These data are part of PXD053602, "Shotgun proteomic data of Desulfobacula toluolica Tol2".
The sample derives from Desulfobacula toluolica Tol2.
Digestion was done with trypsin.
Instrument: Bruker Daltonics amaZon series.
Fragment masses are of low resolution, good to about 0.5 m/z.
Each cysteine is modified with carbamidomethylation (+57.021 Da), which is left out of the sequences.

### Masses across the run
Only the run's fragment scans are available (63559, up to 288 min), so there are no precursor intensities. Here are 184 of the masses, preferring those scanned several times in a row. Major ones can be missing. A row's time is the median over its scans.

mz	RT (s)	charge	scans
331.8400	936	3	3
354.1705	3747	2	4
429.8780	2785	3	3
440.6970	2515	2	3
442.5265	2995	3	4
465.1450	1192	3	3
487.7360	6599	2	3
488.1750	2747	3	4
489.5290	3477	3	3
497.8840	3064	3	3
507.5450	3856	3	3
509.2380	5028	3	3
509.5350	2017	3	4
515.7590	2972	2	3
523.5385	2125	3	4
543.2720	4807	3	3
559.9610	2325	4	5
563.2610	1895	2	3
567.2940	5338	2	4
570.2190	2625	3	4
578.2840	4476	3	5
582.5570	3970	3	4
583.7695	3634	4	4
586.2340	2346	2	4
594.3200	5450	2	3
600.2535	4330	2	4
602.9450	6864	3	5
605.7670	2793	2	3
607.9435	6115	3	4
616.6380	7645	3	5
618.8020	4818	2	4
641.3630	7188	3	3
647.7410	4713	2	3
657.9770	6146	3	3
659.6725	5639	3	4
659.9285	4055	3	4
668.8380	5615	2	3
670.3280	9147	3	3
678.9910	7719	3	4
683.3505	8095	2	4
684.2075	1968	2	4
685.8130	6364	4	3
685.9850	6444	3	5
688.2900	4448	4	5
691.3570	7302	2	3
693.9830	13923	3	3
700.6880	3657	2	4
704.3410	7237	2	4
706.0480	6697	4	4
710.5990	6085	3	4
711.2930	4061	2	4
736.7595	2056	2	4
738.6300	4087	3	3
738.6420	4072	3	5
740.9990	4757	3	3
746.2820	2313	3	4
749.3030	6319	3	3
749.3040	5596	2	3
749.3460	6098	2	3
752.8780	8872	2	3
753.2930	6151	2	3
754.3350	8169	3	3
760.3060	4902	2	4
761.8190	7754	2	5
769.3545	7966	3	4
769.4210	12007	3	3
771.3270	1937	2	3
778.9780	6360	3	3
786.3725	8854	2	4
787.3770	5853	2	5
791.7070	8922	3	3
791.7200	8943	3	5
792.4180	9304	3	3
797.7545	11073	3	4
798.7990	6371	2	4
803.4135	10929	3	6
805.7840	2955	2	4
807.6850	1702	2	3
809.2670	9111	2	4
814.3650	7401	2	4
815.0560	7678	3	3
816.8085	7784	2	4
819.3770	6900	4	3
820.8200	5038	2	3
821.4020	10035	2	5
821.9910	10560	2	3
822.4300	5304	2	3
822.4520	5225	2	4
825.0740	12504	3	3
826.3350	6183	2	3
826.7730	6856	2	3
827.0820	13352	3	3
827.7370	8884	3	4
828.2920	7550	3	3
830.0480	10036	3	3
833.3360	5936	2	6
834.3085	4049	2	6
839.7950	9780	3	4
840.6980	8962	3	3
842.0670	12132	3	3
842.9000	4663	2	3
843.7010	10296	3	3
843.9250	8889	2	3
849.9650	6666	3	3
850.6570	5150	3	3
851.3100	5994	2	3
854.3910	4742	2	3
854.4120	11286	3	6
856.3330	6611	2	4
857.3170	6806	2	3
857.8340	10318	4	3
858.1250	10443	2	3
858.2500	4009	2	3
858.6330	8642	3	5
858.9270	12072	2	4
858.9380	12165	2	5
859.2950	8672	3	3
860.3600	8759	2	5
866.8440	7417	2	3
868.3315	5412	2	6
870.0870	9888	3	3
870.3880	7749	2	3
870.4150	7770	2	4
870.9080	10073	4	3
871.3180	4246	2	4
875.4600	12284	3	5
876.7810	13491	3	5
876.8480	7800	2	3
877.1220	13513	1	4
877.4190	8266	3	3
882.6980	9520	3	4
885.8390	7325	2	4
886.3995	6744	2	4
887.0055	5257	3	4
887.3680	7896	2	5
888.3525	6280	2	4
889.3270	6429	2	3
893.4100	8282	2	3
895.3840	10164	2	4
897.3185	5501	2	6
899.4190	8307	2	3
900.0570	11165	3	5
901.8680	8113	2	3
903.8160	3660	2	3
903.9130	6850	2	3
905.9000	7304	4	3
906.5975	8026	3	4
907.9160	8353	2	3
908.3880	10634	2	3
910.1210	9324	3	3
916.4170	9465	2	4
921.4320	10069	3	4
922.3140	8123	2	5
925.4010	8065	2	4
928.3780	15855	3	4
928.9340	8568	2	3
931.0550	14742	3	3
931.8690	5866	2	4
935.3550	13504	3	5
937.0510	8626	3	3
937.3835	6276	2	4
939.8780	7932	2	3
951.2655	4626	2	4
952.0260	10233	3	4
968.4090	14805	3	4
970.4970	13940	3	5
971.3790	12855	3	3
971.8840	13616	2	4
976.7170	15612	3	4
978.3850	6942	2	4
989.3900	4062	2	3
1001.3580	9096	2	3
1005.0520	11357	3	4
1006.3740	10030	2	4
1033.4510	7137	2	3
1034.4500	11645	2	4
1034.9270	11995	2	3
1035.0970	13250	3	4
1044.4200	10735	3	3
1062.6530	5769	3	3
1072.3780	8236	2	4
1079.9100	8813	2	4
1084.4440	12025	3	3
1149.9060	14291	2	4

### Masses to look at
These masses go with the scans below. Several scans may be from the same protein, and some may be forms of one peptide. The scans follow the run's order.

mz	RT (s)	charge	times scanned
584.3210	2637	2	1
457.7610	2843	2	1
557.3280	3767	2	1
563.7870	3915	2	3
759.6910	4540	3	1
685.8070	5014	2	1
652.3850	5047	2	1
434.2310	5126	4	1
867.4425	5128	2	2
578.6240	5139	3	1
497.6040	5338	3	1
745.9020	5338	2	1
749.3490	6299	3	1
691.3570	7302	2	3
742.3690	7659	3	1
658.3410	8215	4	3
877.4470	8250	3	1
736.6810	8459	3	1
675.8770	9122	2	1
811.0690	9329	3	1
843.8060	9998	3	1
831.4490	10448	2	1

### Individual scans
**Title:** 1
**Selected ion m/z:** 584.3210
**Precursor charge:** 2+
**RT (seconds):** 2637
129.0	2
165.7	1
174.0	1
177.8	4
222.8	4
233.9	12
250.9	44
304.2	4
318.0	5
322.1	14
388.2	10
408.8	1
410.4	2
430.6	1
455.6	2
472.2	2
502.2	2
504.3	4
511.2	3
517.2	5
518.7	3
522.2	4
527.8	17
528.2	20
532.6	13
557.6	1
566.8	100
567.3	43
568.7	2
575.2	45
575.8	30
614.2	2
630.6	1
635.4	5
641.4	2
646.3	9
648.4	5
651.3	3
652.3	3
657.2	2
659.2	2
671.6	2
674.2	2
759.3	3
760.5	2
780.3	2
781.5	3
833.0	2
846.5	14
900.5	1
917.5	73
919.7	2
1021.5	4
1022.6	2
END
Fragment matches:
  388.2 y4
  517.2 y5
  646.3 y6
  759.3 y7
  846.5 y8
  917.5 y9
  528.2 y10^2
  250.9 b2
  322.1 b3
  522.2 b5
  651.3 b6
  780.3 b7
  1021.5 b10
  511.2 b10^2
  304.2 b3-H2O
  504.3 b5-H2O
  575.2 precursor-H2O^2
  760.5 y7 isotope
  1022.6 b10 isotope
Putative peptide: LHASLEEAGIK
Conf.: 0.99
Runners-up: n/a

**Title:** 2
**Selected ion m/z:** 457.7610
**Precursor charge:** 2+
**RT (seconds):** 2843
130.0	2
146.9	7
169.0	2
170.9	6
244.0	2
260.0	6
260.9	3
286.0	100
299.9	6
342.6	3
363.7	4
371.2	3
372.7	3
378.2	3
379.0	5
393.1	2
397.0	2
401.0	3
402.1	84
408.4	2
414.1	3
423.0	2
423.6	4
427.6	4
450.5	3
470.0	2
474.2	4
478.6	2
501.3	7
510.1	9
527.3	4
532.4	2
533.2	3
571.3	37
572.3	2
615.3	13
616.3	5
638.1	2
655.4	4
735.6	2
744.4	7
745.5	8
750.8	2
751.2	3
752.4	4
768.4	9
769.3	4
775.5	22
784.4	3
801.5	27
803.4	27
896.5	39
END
Fragment matches:
  260.0 y2
  501.3 y4
  615.3 y5
  744.4 y6
  801.5 y7
  414.1 b4
  527.3 b5
  655.4 b6
  768.4 b7
  130.0 y1-NH3
  371.2 y3-NH3
  784.4 y7-NH3
  510.1 b5-NH3
  616.3 y5 isotope
  769.3 b7 isotope
Putative peptide: IGENIQIK
Conf.: 0.99
Runners-up: n/a

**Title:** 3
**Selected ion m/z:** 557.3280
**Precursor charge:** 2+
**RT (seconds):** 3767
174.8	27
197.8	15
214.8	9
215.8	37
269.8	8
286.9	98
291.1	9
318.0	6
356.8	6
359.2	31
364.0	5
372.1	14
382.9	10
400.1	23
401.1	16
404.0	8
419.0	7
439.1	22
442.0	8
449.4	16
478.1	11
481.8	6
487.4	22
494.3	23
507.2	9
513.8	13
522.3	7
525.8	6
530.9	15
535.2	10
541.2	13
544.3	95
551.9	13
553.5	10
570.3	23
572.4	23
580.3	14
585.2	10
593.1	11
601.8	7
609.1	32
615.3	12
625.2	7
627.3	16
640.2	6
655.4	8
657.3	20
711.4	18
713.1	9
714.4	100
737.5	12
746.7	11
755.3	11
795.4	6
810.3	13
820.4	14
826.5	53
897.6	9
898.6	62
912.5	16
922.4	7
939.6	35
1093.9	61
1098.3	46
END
Fragment matches:
  174.8 y1
  359.2 y3
  487.4 y4
  544.3 y5
  657.3 y6
  714.4 y7
  898.6 y9
  513.8 y10^2
  215.8 b2
  286.9 b3
  400.1 b4
  570.3 b6
  627.3 b7
  755.3 b8
  826.5 b9
  939.6 b10
  640.2 y6-NH3
  439.1 b5-H2O
  737.5 b8-H2O
  922.4 b10-NH3
  372.1 a4
Putative peptide: SQALGLGQAIR
Conf.: 0.99
Runners-up: n/a

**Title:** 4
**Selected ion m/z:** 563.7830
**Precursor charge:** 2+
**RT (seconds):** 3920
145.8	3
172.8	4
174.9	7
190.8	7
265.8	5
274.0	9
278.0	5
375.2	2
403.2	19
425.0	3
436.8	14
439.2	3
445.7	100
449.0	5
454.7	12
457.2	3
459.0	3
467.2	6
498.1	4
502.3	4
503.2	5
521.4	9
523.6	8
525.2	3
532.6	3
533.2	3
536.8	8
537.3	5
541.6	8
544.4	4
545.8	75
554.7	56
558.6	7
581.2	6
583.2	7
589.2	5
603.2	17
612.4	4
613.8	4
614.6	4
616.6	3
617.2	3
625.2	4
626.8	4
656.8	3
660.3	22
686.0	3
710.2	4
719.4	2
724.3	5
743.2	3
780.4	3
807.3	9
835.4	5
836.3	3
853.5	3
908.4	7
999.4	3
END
Fragment matches:
  174.9 y1
  274.0 y2
  403.2 y3
  502.3 y4
  603.2 y5
  660.3 y6
  807.3 y7
  908.4 y8
  454.7 y8^2
  467.2 b4
  625.2 b6
  724.3 b7
  853.5 b8
  445.7 y8-H2O^2
  449.0 b4-H2O
  439.2 a4
  554.7 precursor-H2O^2
Putative peptide: MSTFGTVEVR
Conf.: 0.99
Runners-up: n/a

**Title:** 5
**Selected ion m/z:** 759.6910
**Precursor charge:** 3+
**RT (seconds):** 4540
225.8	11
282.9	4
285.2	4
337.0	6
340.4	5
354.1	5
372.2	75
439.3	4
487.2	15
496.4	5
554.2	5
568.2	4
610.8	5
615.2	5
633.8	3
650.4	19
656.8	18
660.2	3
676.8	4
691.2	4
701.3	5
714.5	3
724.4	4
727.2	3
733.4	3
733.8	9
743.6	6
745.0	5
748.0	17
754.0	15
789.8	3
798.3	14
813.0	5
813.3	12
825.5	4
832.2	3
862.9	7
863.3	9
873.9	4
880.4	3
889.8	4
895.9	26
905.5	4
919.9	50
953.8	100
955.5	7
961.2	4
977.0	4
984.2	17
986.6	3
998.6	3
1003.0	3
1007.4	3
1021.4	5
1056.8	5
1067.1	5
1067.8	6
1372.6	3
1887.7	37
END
Fragment matches:
  372.2 y3
  487.2 y4
  615.2 y5
  714.5 y6
  610.8 y10^2
  813.0 y13^2
  919.9 y15^2
  984.2 y16^2
  656.8 y16^3
  554.2 b4
  813.3 b6
  832.2 b13^2
  895.9 b14^2
  953.8 b15^2
  354.1 y3-H2O
  650.4 y16-H2O^3
  1887.7 b15-H2O
  754.0 precursor-H2O^3
Putative peptide: FYKDVCLMSQQYVKDPQK
Conf.: 0.99
Runners-up: n/a

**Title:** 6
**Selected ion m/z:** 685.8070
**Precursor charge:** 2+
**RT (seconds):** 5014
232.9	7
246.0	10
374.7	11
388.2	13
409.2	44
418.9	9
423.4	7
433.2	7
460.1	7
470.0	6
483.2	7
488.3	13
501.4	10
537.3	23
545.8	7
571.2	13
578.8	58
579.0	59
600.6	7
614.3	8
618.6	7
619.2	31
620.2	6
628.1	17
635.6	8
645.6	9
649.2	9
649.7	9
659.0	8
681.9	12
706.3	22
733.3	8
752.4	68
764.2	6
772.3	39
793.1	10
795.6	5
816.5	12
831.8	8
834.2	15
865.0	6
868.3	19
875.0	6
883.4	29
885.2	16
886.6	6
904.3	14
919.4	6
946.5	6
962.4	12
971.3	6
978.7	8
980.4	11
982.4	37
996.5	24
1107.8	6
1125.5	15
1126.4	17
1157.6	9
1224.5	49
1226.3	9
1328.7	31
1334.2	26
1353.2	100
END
Fragment matches:
  409.2 y3
  537.3 y4
  752.4 y6
  883.4 y7
  996.5 y8
  579.0 y9^2
  488.3 b4
  619.2 b5
  706.3 b6
  962.4 b8
  1125.5 b9
  1224.5 b10
  433.2 y7-H2O^2
  460.1 a4
  620.2 b5 isotope
Putative peptide: DVCLMSQQYVK
Conf.: 0.99
Runners-up: n/a

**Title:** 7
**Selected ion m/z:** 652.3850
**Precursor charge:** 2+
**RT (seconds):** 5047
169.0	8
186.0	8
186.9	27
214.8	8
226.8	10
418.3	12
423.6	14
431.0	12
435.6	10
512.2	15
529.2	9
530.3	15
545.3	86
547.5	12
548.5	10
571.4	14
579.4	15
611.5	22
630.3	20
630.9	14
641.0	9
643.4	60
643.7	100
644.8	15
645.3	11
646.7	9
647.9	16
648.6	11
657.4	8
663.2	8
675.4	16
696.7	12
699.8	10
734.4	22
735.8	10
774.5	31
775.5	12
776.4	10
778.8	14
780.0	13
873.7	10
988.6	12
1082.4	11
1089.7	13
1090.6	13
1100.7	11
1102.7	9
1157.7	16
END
Fragment matches:
  418.3 y4
  547.5 y5
  675.4 y6
  774.5 y7
  873.7 y8
  988.6 y9
  1089.7 y10
  545.3 y10^2
  530.3 b5
  1100.7 b10
  1157.7 b11
  579.4 b11^2
  186.0 y2-H2O
  657.4 y6-H2O
  643.7 precursor-H2O^2
  775.5 y7 isotope
Putative peptide: TITDVVKETIGK
Conf.: 0.99
Runners-up: n/a

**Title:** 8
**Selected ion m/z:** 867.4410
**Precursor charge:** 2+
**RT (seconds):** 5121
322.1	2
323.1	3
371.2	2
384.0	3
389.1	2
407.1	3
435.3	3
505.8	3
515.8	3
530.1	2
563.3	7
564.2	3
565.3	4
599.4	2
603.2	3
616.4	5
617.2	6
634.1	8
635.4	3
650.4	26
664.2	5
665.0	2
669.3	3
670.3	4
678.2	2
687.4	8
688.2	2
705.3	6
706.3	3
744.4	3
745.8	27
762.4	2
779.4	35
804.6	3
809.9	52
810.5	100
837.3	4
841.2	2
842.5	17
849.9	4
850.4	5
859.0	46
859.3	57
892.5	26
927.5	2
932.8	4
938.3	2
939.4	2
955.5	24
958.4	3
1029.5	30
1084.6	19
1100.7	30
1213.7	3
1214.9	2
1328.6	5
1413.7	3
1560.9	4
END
Fragment matches:
  322.1 y2
  435.3 y3
  563.3 y5
  650.4 y6
  779.4 y7
  892.5 y8
  1029.5 y9
  1100.7 y10
  1213.7 y11
  745.8 y13^2
  809.9 y14^2
  407.1 b3
  705.3 b6
  842.5 b7
  955.5 b8
  1084.6 b9
  762.4 y7-NH3
  616.4 b5-H2O
  617.2 b5-NH3
  687.4 b6-H2O
  927.5 a8
  859.3 precursor-NH3^2
  564.2 y5 isotope
  688.2 b6-H2O isotope
  706.3 b6 isotope
Putative peptide: DKYNIAHIESGAIFR
Conf.: 0.99
Runners-up: n/a

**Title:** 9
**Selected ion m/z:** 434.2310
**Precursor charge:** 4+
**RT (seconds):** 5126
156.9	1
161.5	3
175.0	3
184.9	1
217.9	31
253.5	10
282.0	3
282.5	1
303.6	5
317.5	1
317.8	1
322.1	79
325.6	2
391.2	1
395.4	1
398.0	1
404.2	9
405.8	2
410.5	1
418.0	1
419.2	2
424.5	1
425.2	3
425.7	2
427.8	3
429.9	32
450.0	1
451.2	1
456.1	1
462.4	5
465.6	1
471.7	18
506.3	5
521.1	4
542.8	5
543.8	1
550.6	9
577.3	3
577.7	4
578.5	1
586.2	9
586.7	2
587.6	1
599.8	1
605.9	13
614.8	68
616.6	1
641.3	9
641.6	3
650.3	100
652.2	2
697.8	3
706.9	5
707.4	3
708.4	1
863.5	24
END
Fragment matches:
  175.0 y1
  322.1 y2
  161.5 y2^2
  217.9 y3^2
  506.3 y4
  253.5 y4^2
  650.3 y6
  325.6 y6^2
  550.6 y10^2
  521.1 b4
  542.8 b9^2
  586.2 b10^2
  614.8 b11^2
  706.9 b13^2
  471.7 b13^3
  577.3 b10-H2O^2
  605.9 b11-H2O^2
  641.3 b12-H2O^2
  697.8 b13-H2O^2
  429.9 precursor-H2O^4
Putative peptide: DKYNIAHIESGAIFR
Conf.: 0.99
Runners-up: n/a

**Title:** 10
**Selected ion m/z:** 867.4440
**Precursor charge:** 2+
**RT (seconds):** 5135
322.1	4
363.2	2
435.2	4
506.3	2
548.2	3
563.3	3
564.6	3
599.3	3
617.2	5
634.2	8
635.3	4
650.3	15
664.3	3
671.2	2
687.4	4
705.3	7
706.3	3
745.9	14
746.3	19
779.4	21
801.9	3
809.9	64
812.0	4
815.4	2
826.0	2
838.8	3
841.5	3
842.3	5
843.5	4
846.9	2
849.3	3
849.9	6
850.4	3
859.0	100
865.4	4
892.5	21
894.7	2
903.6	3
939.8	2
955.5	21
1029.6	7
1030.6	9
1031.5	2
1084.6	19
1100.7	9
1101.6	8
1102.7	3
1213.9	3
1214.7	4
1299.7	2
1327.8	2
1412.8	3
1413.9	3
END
Same precursor as scan 8 and at about the same time. The peaks in common include that scan's y5, y6, y7, y8, y9, y10, y13^2 and y14^2.
Fragment matches:
  322.1 y2
  435.2 y3
  506.3 y4
  563.3 y5
  650.3 y6
  779.4 y7
  892.5 y8
  1029.6 y9
  1100.7 y10
  1327.8 y12
  664.3 y12^2
  746.3 y13^2
  809.9 y14^2
  634.2 b5
  705.3 b6
  842.3 b7
  955.5 b8
  1084.6 b9
  1299.7 b12
  1412.8 b13
  617.2 b5-NH3
  687.4 b6-H2O
  635.3 b5 isotope
  706.3 b6 isotope
  843.5 b7 isotope
  1413.9 b13 isotope
Putative peptide: DKYNIAHIESGAIFR
Conf.: 0.99
Runners-up: n/a

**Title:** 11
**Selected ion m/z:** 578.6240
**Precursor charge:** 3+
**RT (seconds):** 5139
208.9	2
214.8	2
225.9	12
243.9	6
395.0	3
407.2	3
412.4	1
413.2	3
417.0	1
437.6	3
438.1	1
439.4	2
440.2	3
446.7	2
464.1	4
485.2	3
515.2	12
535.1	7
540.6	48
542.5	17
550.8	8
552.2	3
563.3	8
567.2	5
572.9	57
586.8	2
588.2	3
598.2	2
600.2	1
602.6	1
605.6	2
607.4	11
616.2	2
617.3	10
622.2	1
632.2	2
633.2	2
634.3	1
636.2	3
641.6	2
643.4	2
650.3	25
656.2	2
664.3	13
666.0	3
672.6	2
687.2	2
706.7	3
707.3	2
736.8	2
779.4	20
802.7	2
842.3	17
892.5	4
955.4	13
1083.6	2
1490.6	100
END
Same neutral mass as scan 8, in a different charge state and at about the same time. Recurring here: that scan's b3, b7, b8, y5, y6, y7 and y8.
Fragment matches:
  563.3 y5
  650.3 y6
  779.4 y7
  892.5 y8
  515.2 y9^2
  550.8 y10^2
  607.4 y11^2
  664.3 y12^2
  1490.6 y13
  540.6 y14^3
  407.2 b3
  842.3 b7
  955.4 b8
  706.7 b13^2
  1083.6 y10-NH3
  616.2 b5-H2O
  617.3 b5-NH3
  687.2 b6-H2O
  542.5 b9^2 or y10-NH3^2
  572.9 precursor-H2O^3
Putative peptide: DKYNIAHIESGAIFR
Conf.: 0.99
Runners-up: n/a

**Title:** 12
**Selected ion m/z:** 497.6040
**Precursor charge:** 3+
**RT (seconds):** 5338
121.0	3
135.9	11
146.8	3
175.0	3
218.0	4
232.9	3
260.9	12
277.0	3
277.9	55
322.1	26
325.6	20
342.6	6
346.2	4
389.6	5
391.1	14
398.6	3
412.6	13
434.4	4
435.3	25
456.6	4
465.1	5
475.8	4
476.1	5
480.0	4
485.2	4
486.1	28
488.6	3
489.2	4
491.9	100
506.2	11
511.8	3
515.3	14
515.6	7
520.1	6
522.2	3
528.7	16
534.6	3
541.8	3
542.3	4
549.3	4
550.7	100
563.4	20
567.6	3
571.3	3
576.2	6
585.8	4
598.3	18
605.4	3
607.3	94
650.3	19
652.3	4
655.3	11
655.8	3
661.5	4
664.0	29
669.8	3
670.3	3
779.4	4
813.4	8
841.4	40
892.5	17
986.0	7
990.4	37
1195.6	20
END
Against scan 11, the neutral mass is about 243.06 Da lighter. Shared peaks include scan 11's y5, y6, y7, y8, y9^2, y10^2 and y11^2.
Fragment matches:
  175.0 y1
  322.1 y2
  435.3 y3
  506.2 y4
  563.4 y5
  650.3 y6
  325.6 y6^2
  779.4 y7
  892.5 y8
  515.3 y9^2
  550.7 y10^2
  607.3 y11^2
  277.9 b2
  391.1 b3
  841.4 b7
  528.7 b10^2
  489.2 y4-NH3
  541.8 y10-H2O^2
  1195.6 y11-H2O
  598.3 y11-H2O^2
  655.3 y12-H2O^2
  576.2 b11-H2O^2
  571.3 a5
  412.6 b7-NH3^2 or b7-H2O^2
  491.9 precursor-H2O^3
Putative peptide: YNIAHIESGAIFR
Conf.: 0.99
Runners-up: n/a

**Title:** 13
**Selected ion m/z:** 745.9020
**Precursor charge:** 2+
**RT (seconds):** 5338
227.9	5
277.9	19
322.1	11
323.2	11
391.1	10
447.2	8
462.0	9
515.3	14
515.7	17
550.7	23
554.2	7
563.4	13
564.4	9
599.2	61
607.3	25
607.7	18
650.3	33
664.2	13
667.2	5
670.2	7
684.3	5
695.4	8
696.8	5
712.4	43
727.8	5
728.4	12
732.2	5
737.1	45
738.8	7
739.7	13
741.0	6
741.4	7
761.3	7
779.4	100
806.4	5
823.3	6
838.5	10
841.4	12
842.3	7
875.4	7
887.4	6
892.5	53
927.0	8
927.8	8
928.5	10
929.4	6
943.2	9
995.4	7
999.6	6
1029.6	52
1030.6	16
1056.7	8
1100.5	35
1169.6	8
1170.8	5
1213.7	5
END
The same neutral mass as scan 12, in a different charge state and at about the same time. The peaks in common include that scan's y2, y5, y6, y7, y8, y9^2, y10^2 and y11^2.
Fragment matches:
  322.1 y2
  563.4 y5
  650.3 y6
  779.4 y7
  892.5 y8
  1029.6 y9
  515.3 y9^2
  1100.5 y10
  550.7 y10^2
  1213.7 y11
  607.3 y11^2
  664.2 y12^2
  391.1 b3
  599.2 b5
  712.4 b6
  841.4 b7
  928.5 b8
  1056.7 b10
  1169.6 b11
  761.3 y7-H2O
  875.4 y8-NH3
  695.4 b6-NH3
  823.3 b7-H2O
  684.3 a6
  737.1 precursor-H2O^2
  842.3 b7 isotope
  929.4 b8 isotope
  1030.6 y9 isotope
  1170.8 b11 isotope
Putative peptide: YNIAHIESGAIFR
Conf.: 0.99
Runners-up: n/a

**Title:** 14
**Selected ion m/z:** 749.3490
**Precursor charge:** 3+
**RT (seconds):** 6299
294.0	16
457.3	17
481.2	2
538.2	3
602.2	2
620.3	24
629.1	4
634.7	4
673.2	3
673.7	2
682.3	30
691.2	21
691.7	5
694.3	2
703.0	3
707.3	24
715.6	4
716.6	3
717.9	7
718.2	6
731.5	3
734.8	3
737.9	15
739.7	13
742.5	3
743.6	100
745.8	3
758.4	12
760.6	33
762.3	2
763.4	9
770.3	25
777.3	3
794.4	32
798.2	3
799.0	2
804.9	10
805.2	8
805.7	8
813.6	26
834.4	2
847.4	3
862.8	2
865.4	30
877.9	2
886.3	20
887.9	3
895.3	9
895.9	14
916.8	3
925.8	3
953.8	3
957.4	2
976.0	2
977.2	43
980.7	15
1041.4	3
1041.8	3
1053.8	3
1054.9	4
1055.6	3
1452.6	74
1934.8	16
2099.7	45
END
Fragment matches:
  294.0 y2
  457.3 y3
  620.3 y4
  707.3 y5
  794.4 y6
  865.4 y7
  1054.9 y18^2
  634.7 b11^2
  691.2 b12^2
  1452.6 b13
  770.3 b14^2
  813.6 b15^2
  895.9 b16^2
  977.2 b17^2
  2099.7 b18
  602.2 y4-H2O
  777.3 y6-NH3
  847.4 y7-H2O
  682.3 b12-H2O^2
  717.9 b13-H2O^2
  804.9 b15-H2O^2
  886.3 b16-H2O^2
  1934.8 b17-H2O
  1041.4 b18-H2O^2
  743.6 precursor-H2O^3
Putative peptide: HSIYYDTETGTLASSYYFK
Conf.: 0.99
Runners-up: n/a

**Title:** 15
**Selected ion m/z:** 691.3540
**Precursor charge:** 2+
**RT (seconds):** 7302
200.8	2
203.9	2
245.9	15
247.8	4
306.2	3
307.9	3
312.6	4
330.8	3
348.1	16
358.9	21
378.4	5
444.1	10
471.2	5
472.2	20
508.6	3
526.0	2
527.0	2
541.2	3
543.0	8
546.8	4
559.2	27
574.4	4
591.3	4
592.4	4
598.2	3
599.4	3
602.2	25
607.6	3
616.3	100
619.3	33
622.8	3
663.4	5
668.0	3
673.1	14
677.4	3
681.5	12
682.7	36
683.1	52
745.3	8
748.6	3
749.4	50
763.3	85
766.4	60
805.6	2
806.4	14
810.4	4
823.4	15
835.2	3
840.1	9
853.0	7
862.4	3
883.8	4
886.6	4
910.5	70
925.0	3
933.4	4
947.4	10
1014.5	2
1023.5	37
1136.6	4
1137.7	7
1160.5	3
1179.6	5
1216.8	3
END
Fragment matches:
  348.1 y4
  559.2 y6
  616.3 y7
  763.3 y8
  910.5 y9
  1023.5 y10
  1136.6 y11
  245.9 b2
  472.2 b4
  619.3 b5
  766.4 b6
  823.4 b7
  541.2 y6-H2O
  598.2 y7-H2O
  745.3 y8-H2O
  602.2 b5-NH3
  806.4 b7-NH3
  1160.5 b11-H2O
  591.3 a5
  444.1 y5-H2O or a4
  682.7 precursor-H2O^2
Putative peptide: MNILFFGPNGSGK
Conf.: 0.99
Runners-up: n/a

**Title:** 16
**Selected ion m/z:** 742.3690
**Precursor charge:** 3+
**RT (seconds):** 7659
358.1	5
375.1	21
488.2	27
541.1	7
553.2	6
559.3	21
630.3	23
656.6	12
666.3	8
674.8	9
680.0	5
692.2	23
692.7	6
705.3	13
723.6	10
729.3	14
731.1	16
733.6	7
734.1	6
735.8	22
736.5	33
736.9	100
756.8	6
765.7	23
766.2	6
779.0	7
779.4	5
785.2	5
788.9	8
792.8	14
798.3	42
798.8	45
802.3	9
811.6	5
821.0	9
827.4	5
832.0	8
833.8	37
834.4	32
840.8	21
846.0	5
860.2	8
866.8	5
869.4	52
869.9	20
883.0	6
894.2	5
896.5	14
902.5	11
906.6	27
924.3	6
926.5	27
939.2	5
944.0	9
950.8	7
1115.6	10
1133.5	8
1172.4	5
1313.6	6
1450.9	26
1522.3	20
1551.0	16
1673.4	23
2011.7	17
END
Fragment matches:
  375.1 y3
  488.2 y4
  559.3 y5
  630.3 y6
  729.3 y7
  656.6 b13^2
  692.2 b14^2
  798.8 b16^2
  833.8 b17^2
  869.4 b18^2
  358.1 y3-NH3
  896.5 y9-NH3
  926.5 a9 or b19^2
  736.5 precursor-H2O^3
Putative peptide: IGALEVQENDADGALVAAINNK
Conf.: 0.90
Runners-up: n/a

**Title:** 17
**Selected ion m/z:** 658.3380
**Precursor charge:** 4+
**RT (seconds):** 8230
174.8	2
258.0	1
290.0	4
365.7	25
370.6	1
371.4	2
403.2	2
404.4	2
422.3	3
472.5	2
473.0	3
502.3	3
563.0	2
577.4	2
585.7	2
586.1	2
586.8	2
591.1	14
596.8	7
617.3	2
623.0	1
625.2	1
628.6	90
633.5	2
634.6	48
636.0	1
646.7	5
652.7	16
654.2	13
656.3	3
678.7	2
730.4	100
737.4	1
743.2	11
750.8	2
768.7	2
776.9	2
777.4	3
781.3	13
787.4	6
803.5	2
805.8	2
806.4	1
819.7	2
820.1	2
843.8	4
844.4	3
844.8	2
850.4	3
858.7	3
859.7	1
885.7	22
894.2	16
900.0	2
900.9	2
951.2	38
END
Fragment matches:
  290.0 y2
  502.3 y4
  730.4 y6
  365.7 y6^2
  422.3 y7^2
  787.4 b14^2
  843.8 b15^2
  894.2 b16^2
  596.8 b16^3
  951.2 b17^2
  634.6 b17^3
  781.3 b21^3
  656.3 b12-H2O^2
  885.7 b16-H2O^2
  577.4 a5
  654.2 precursor-H2O^4
Putative peptide: AKEYIDKGDLVPDEITIPMVLDR
Conf.: 0.99
Runners-up: n/a

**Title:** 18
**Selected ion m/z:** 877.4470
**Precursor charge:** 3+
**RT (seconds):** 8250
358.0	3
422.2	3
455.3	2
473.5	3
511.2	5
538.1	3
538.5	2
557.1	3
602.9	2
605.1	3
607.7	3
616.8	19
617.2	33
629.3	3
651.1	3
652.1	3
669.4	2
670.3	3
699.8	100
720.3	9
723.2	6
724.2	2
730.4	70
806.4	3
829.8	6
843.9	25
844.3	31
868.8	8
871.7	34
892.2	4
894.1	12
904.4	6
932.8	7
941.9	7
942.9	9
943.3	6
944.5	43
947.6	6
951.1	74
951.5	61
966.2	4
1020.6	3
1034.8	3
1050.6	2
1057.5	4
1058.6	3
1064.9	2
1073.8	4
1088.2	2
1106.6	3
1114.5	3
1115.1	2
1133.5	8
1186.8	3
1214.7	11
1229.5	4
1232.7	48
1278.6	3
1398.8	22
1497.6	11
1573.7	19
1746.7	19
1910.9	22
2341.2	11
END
The same neutral mass as scan 17, at another charge and at about the same time. The peaks in common include that scan's b15^2, b16^2, b17^2, y6 and y7^2.
Fragment matches:
  730.4 y6
  422.2 y7^2
  944.5 y8
  1057.5 y9
  1186.8 y10
  1398.8 y12
  699.8 y12^2
  1497.6 y13
  806.4 y14^2
  892.2 y16^2
  1910.9 y17
  605.1 b5
  720.3 b6
  1020.6 b9
  1133.5 b10
  1232.7 b11
  617.2 b11^2
  723.2 b13^2
  1573.7 b14
  844.3 b15^2
  894.1 b16^2
  951.1 b17^2
  1064.9 b19^2
  1114.5 b20^2
  2341.2 b21
  1214.7 b11-H2O
  941.9 b17-H2O^2
  942.9 b17-NH3^2
  871.7 precursor-H2O^3
Putative peptide: AKEYIDKGDLVPDEITIPMVLDR
Conf.: 0.99
Runners-up: n/a

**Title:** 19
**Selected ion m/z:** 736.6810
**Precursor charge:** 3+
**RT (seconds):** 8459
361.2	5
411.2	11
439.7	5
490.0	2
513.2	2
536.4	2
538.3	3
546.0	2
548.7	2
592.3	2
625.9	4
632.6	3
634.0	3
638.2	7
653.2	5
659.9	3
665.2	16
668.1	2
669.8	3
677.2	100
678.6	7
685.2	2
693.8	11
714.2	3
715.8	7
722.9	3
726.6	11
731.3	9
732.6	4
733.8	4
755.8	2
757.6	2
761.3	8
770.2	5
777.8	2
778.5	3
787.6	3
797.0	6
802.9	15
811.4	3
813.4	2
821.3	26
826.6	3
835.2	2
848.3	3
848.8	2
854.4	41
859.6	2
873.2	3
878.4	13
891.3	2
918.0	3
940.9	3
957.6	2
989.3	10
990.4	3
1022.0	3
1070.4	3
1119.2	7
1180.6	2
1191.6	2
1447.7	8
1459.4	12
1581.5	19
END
Fragment matches:
  361.2 y3
  653.2 y5
  821.3 y7
  411.2 y7^2
  878.4 y8
  439.7 y8^2
  548.7 y10^2
  677.2 y12^2
  1581.5 y14
  940.9 y17^2
  854.4 b8
  665.2 b12^2
  693.8 b13^2
  859.6 b16^2
Putative peptide: VQVADIDIPCAFGPAYEGER isolated at M+1
Conf.: 0.99
Runners-up: n/a

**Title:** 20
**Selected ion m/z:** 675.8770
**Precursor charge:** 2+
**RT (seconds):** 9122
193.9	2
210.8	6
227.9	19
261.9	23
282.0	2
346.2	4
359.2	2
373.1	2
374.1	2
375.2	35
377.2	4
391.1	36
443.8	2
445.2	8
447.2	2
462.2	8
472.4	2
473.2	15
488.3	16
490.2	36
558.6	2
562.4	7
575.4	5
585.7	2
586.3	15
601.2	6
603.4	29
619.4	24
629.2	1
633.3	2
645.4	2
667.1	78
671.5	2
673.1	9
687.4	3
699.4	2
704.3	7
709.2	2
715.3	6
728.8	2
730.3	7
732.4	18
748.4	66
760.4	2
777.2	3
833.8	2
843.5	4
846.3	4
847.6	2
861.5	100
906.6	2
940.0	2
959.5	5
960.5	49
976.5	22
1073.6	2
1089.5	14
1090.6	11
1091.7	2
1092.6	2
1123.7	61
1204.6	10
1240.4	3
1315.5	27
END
Fragment matches:
  375.2 y3
  488.3 y4
  619.4 y5
  748.4 y6
  861.5 y7
  960.5 y8
  1123.7 y9
  562.4 y9^2
  391.1 b3
  490.2 b4
  603.4 b5
  732.4 b6
  976.5 b8
  1089.5 b9
  1204.6 b10
  730.3 y6-H2O
  843.5 y7-H2O
  373.1 b3-H2O
  473.2 b4-NH3
  586.3 b5-NH3
  715.3 b6-NH3
  846.3 b7-NH3
  959.5 b8-NH3
  462.2 a4
  575.4 a5
  704.3 a6
  667.1 precursor-H2O^2
  1090.6 b9 isotope
Putative peptide: LNYVIEMLLDK
Conf.: 0.99
Runners-up: n/a

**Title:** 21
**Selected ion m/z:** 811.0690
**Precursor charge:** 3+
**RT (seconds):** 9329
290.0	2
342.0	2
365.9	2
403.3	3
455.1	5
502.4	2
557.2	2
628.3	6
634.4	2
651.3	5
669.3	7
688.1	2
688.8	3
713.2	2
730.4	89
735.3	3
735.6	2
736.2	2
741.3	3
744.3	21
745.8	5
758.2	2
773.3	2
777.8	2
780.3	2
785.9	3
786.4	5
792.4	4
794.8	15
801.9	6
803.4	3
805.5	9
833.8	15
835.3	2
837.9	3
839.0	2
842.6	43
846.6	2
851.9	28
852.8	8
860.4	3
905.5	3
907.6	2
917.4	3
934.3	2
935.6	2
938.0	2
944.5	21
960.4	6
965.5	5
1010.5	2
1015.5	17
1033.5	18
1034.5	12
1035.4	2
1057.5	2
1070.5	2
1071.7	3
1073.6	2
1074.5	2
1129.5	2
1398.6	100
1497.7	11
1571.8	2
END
Compared with scan 18, the neutral mass is about 199.13 Da lighter. Shared peaks include scan 18's y6, y8, y9, y12 and y13. Moved by the same mass, divided by the ion's charge: scan 18's b11 to 1033.5 (b9 here), b15^2 to 744.3 (b13^2 here), b16^2 to 794.8 (b14^2 here), b17^2 to 851.9 (b15^2 here), b19^2 to 965.5 (b17^2 here).
Fragment matches:
  403.3 y3
  730.4 y6
  365.9 y6^2
  944.5 y8
  1057.5 y9
  651.3 y11^2
  1398.6 y12
  1497.7 y13
  1033.5 b9
  688.1 b12^2
  744.3 b13^2
  794.8 b14^2
  851.9 b15^2
  965.5 b17^2
  1071.7 b19^2
  803.4 b7-H2O
  917.4 b8-NH3
  785.9 b14-H2O^2
  842.6 b15-H2O^2
  1015.5 b9-H2O or b18^2
  805.5 precursor-H2O^3
  1034.5 b9 isotope
Putative peptide: EYIDKGDLVPDEITIPMVLDR
Conf.: 0.99
Runners-up: n/a

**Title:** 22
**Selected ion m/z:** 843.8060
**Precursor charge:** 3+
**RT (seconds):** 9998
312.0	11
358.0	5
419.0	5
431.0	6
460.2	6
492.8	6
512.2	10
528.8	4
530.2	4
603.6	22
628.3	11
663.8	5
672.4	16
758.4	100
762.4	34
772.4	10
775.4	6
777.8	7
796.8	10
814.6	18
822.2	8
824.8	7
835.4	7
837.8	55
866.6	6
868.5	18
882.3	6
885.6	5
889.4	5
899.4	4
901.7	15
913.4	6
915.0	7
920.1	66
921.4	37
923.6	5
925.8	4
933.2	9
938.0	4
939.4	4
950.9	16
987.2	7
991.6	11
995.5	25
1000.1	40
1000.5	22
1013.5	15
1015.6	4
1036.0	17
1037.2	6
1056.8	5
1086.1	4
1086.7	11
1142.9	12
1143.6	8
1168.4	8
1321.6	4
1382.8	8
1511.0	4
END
Fragment matches:
  628.3 y6
  1321.6 y12
  758.4 y14^2
  920.1 y17^2
  1000.5 y18^2
  1036.0 y19^2
  1086.1 y20^2
  1142.9 y21^2
  762.4 y21^3
  530.2 b5
  1013.5 b9
  796.8 b14^2
  901.7 b16^2
  950.9 b17^2
  512.2 b5-H2O
  672.4 b6-H2O
  995.5 b9-H2O
  837.8 precursor-H2O^3
Putative peptide: MILTACPILPPDLRPLVPLEGGR isolated at M+1
Conf.: 0.99
Runners-up: n/a

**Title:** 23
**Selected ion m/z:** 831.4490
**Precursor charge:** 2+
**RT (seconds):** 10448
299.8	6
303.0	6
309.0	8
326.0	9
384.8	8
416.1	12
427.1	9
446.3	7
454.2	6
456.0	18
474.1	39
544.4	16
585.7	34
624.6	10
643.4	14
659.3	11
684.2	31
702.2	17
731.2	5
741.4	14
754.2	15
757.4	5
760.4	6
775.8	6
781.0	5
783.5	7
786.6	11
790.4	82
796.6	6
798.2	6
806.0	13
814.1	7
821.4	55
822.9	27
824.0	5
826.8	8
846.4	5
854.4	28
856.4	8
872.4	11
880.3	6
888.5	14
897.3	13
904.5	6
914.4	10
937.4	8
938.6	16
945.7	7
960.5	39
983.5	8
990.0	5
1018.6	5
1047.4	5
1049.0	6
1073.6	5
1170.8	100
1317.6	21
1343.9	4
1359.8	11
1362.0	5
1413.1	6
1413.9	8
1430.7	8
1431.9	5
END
Fragment matches:
  303.0 y3
  416.1 y4
  544.4 y5
  643.4 y6
  790.4 y7
  960.5 y9
  1073.6 y10
  1170.8 y11
  585.7 y11^2
  1317.6 y12
  659.3 y12^2
  702.2 b7
  872.4 b9
  1359.8 b13
  1430.7 b14
  474.1 b5-H2O
  684.2 b7-H2O
  741.4 b8-H2O
  854.4 b9-H2O
Putative peptide: EGGTFPLGIFVQIAGR
Conf.: 0.99
Runners-up: n/a

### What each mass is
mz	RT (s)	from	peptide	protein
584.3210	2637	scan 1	LHASLEEAGIK	adk
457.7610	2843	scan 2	IGENIQIK	tsf
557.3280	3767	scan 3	SQALGLGQAIR	flaB
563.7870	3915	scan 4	MSTFGTVEVR	flaB
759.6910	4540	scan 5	FYKDVCLMSQQYVKDPQK	tsf
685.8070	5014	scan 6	DVCLMSQQYVK	tsf
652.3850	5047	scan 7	TITDVVKETIGK	tsf
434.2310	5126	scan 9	DKYNIAHIESGAIFR	adk
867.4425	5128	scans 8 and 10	DKYNIAHIESGAIFR	adk
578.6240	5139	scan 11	DKYNIAHIESGAIFR	adk
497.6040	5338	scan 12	YNIAHIESGAIFR	adk
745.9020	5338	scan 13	YNIAHIESGAIFR	adk
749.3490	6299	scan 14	HSIYYDTETGTLASSYYFK	adk
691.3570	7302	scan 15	MNILFFGPNGSGK	adk
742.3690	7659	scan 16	IGALEVQENDADGALVAAINNK	flaB
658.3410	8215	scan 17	AKEYIDKGDLVPDEITIPMVLDR	adk
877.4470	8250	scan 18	AKEYIDKGDLVPDEITIPMVLDR	adk
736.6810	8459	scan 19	VQVADIDIPCAFGPAYEGER isolated at M+1	cdhC
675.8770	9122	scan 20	LNYVIEMLLDK	adk
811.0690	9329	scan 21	EYIDKGDLVPDEITIPMVLDR	adk
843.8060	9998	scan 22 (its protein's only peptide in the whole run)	MILTACPILPPDLRPLVPLEGGR isolated at M+1	rpoC (rests on one peptide)
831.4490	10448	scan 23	EGGTFPLGIFVQIAGR	cdhC

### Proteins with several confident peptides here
- Scans 1, 8, 9, 10, 11, 12, 13, 14, 15, 17, 18, 20 and 21: 8 peptides of Adenylate kinase (adk, K0NFQ6). These scans cover residues 1-13, 22-36, 49-71, 96-117 and 175-193 of its 224 residues.
- Scans 2, 5, 6 and 7: 4 peptides of Elongation factor Ts (tsf, K0NIX9). These scans cover residues 152-189 of its 198 residues.
- Scans 3, 4 and 16: 3 peptides of Flagellin (flaB, K0NJM0). These scans cover residues 56-66, 261-282 and 326-335 of its 812 residues.
- Scans 19 and 23: 2 peptides of CO-methylating acetyl-CoA synthase (cdhC, K0N5L0). These scans cover residues 321-340 and 386-401 of its 737 residues.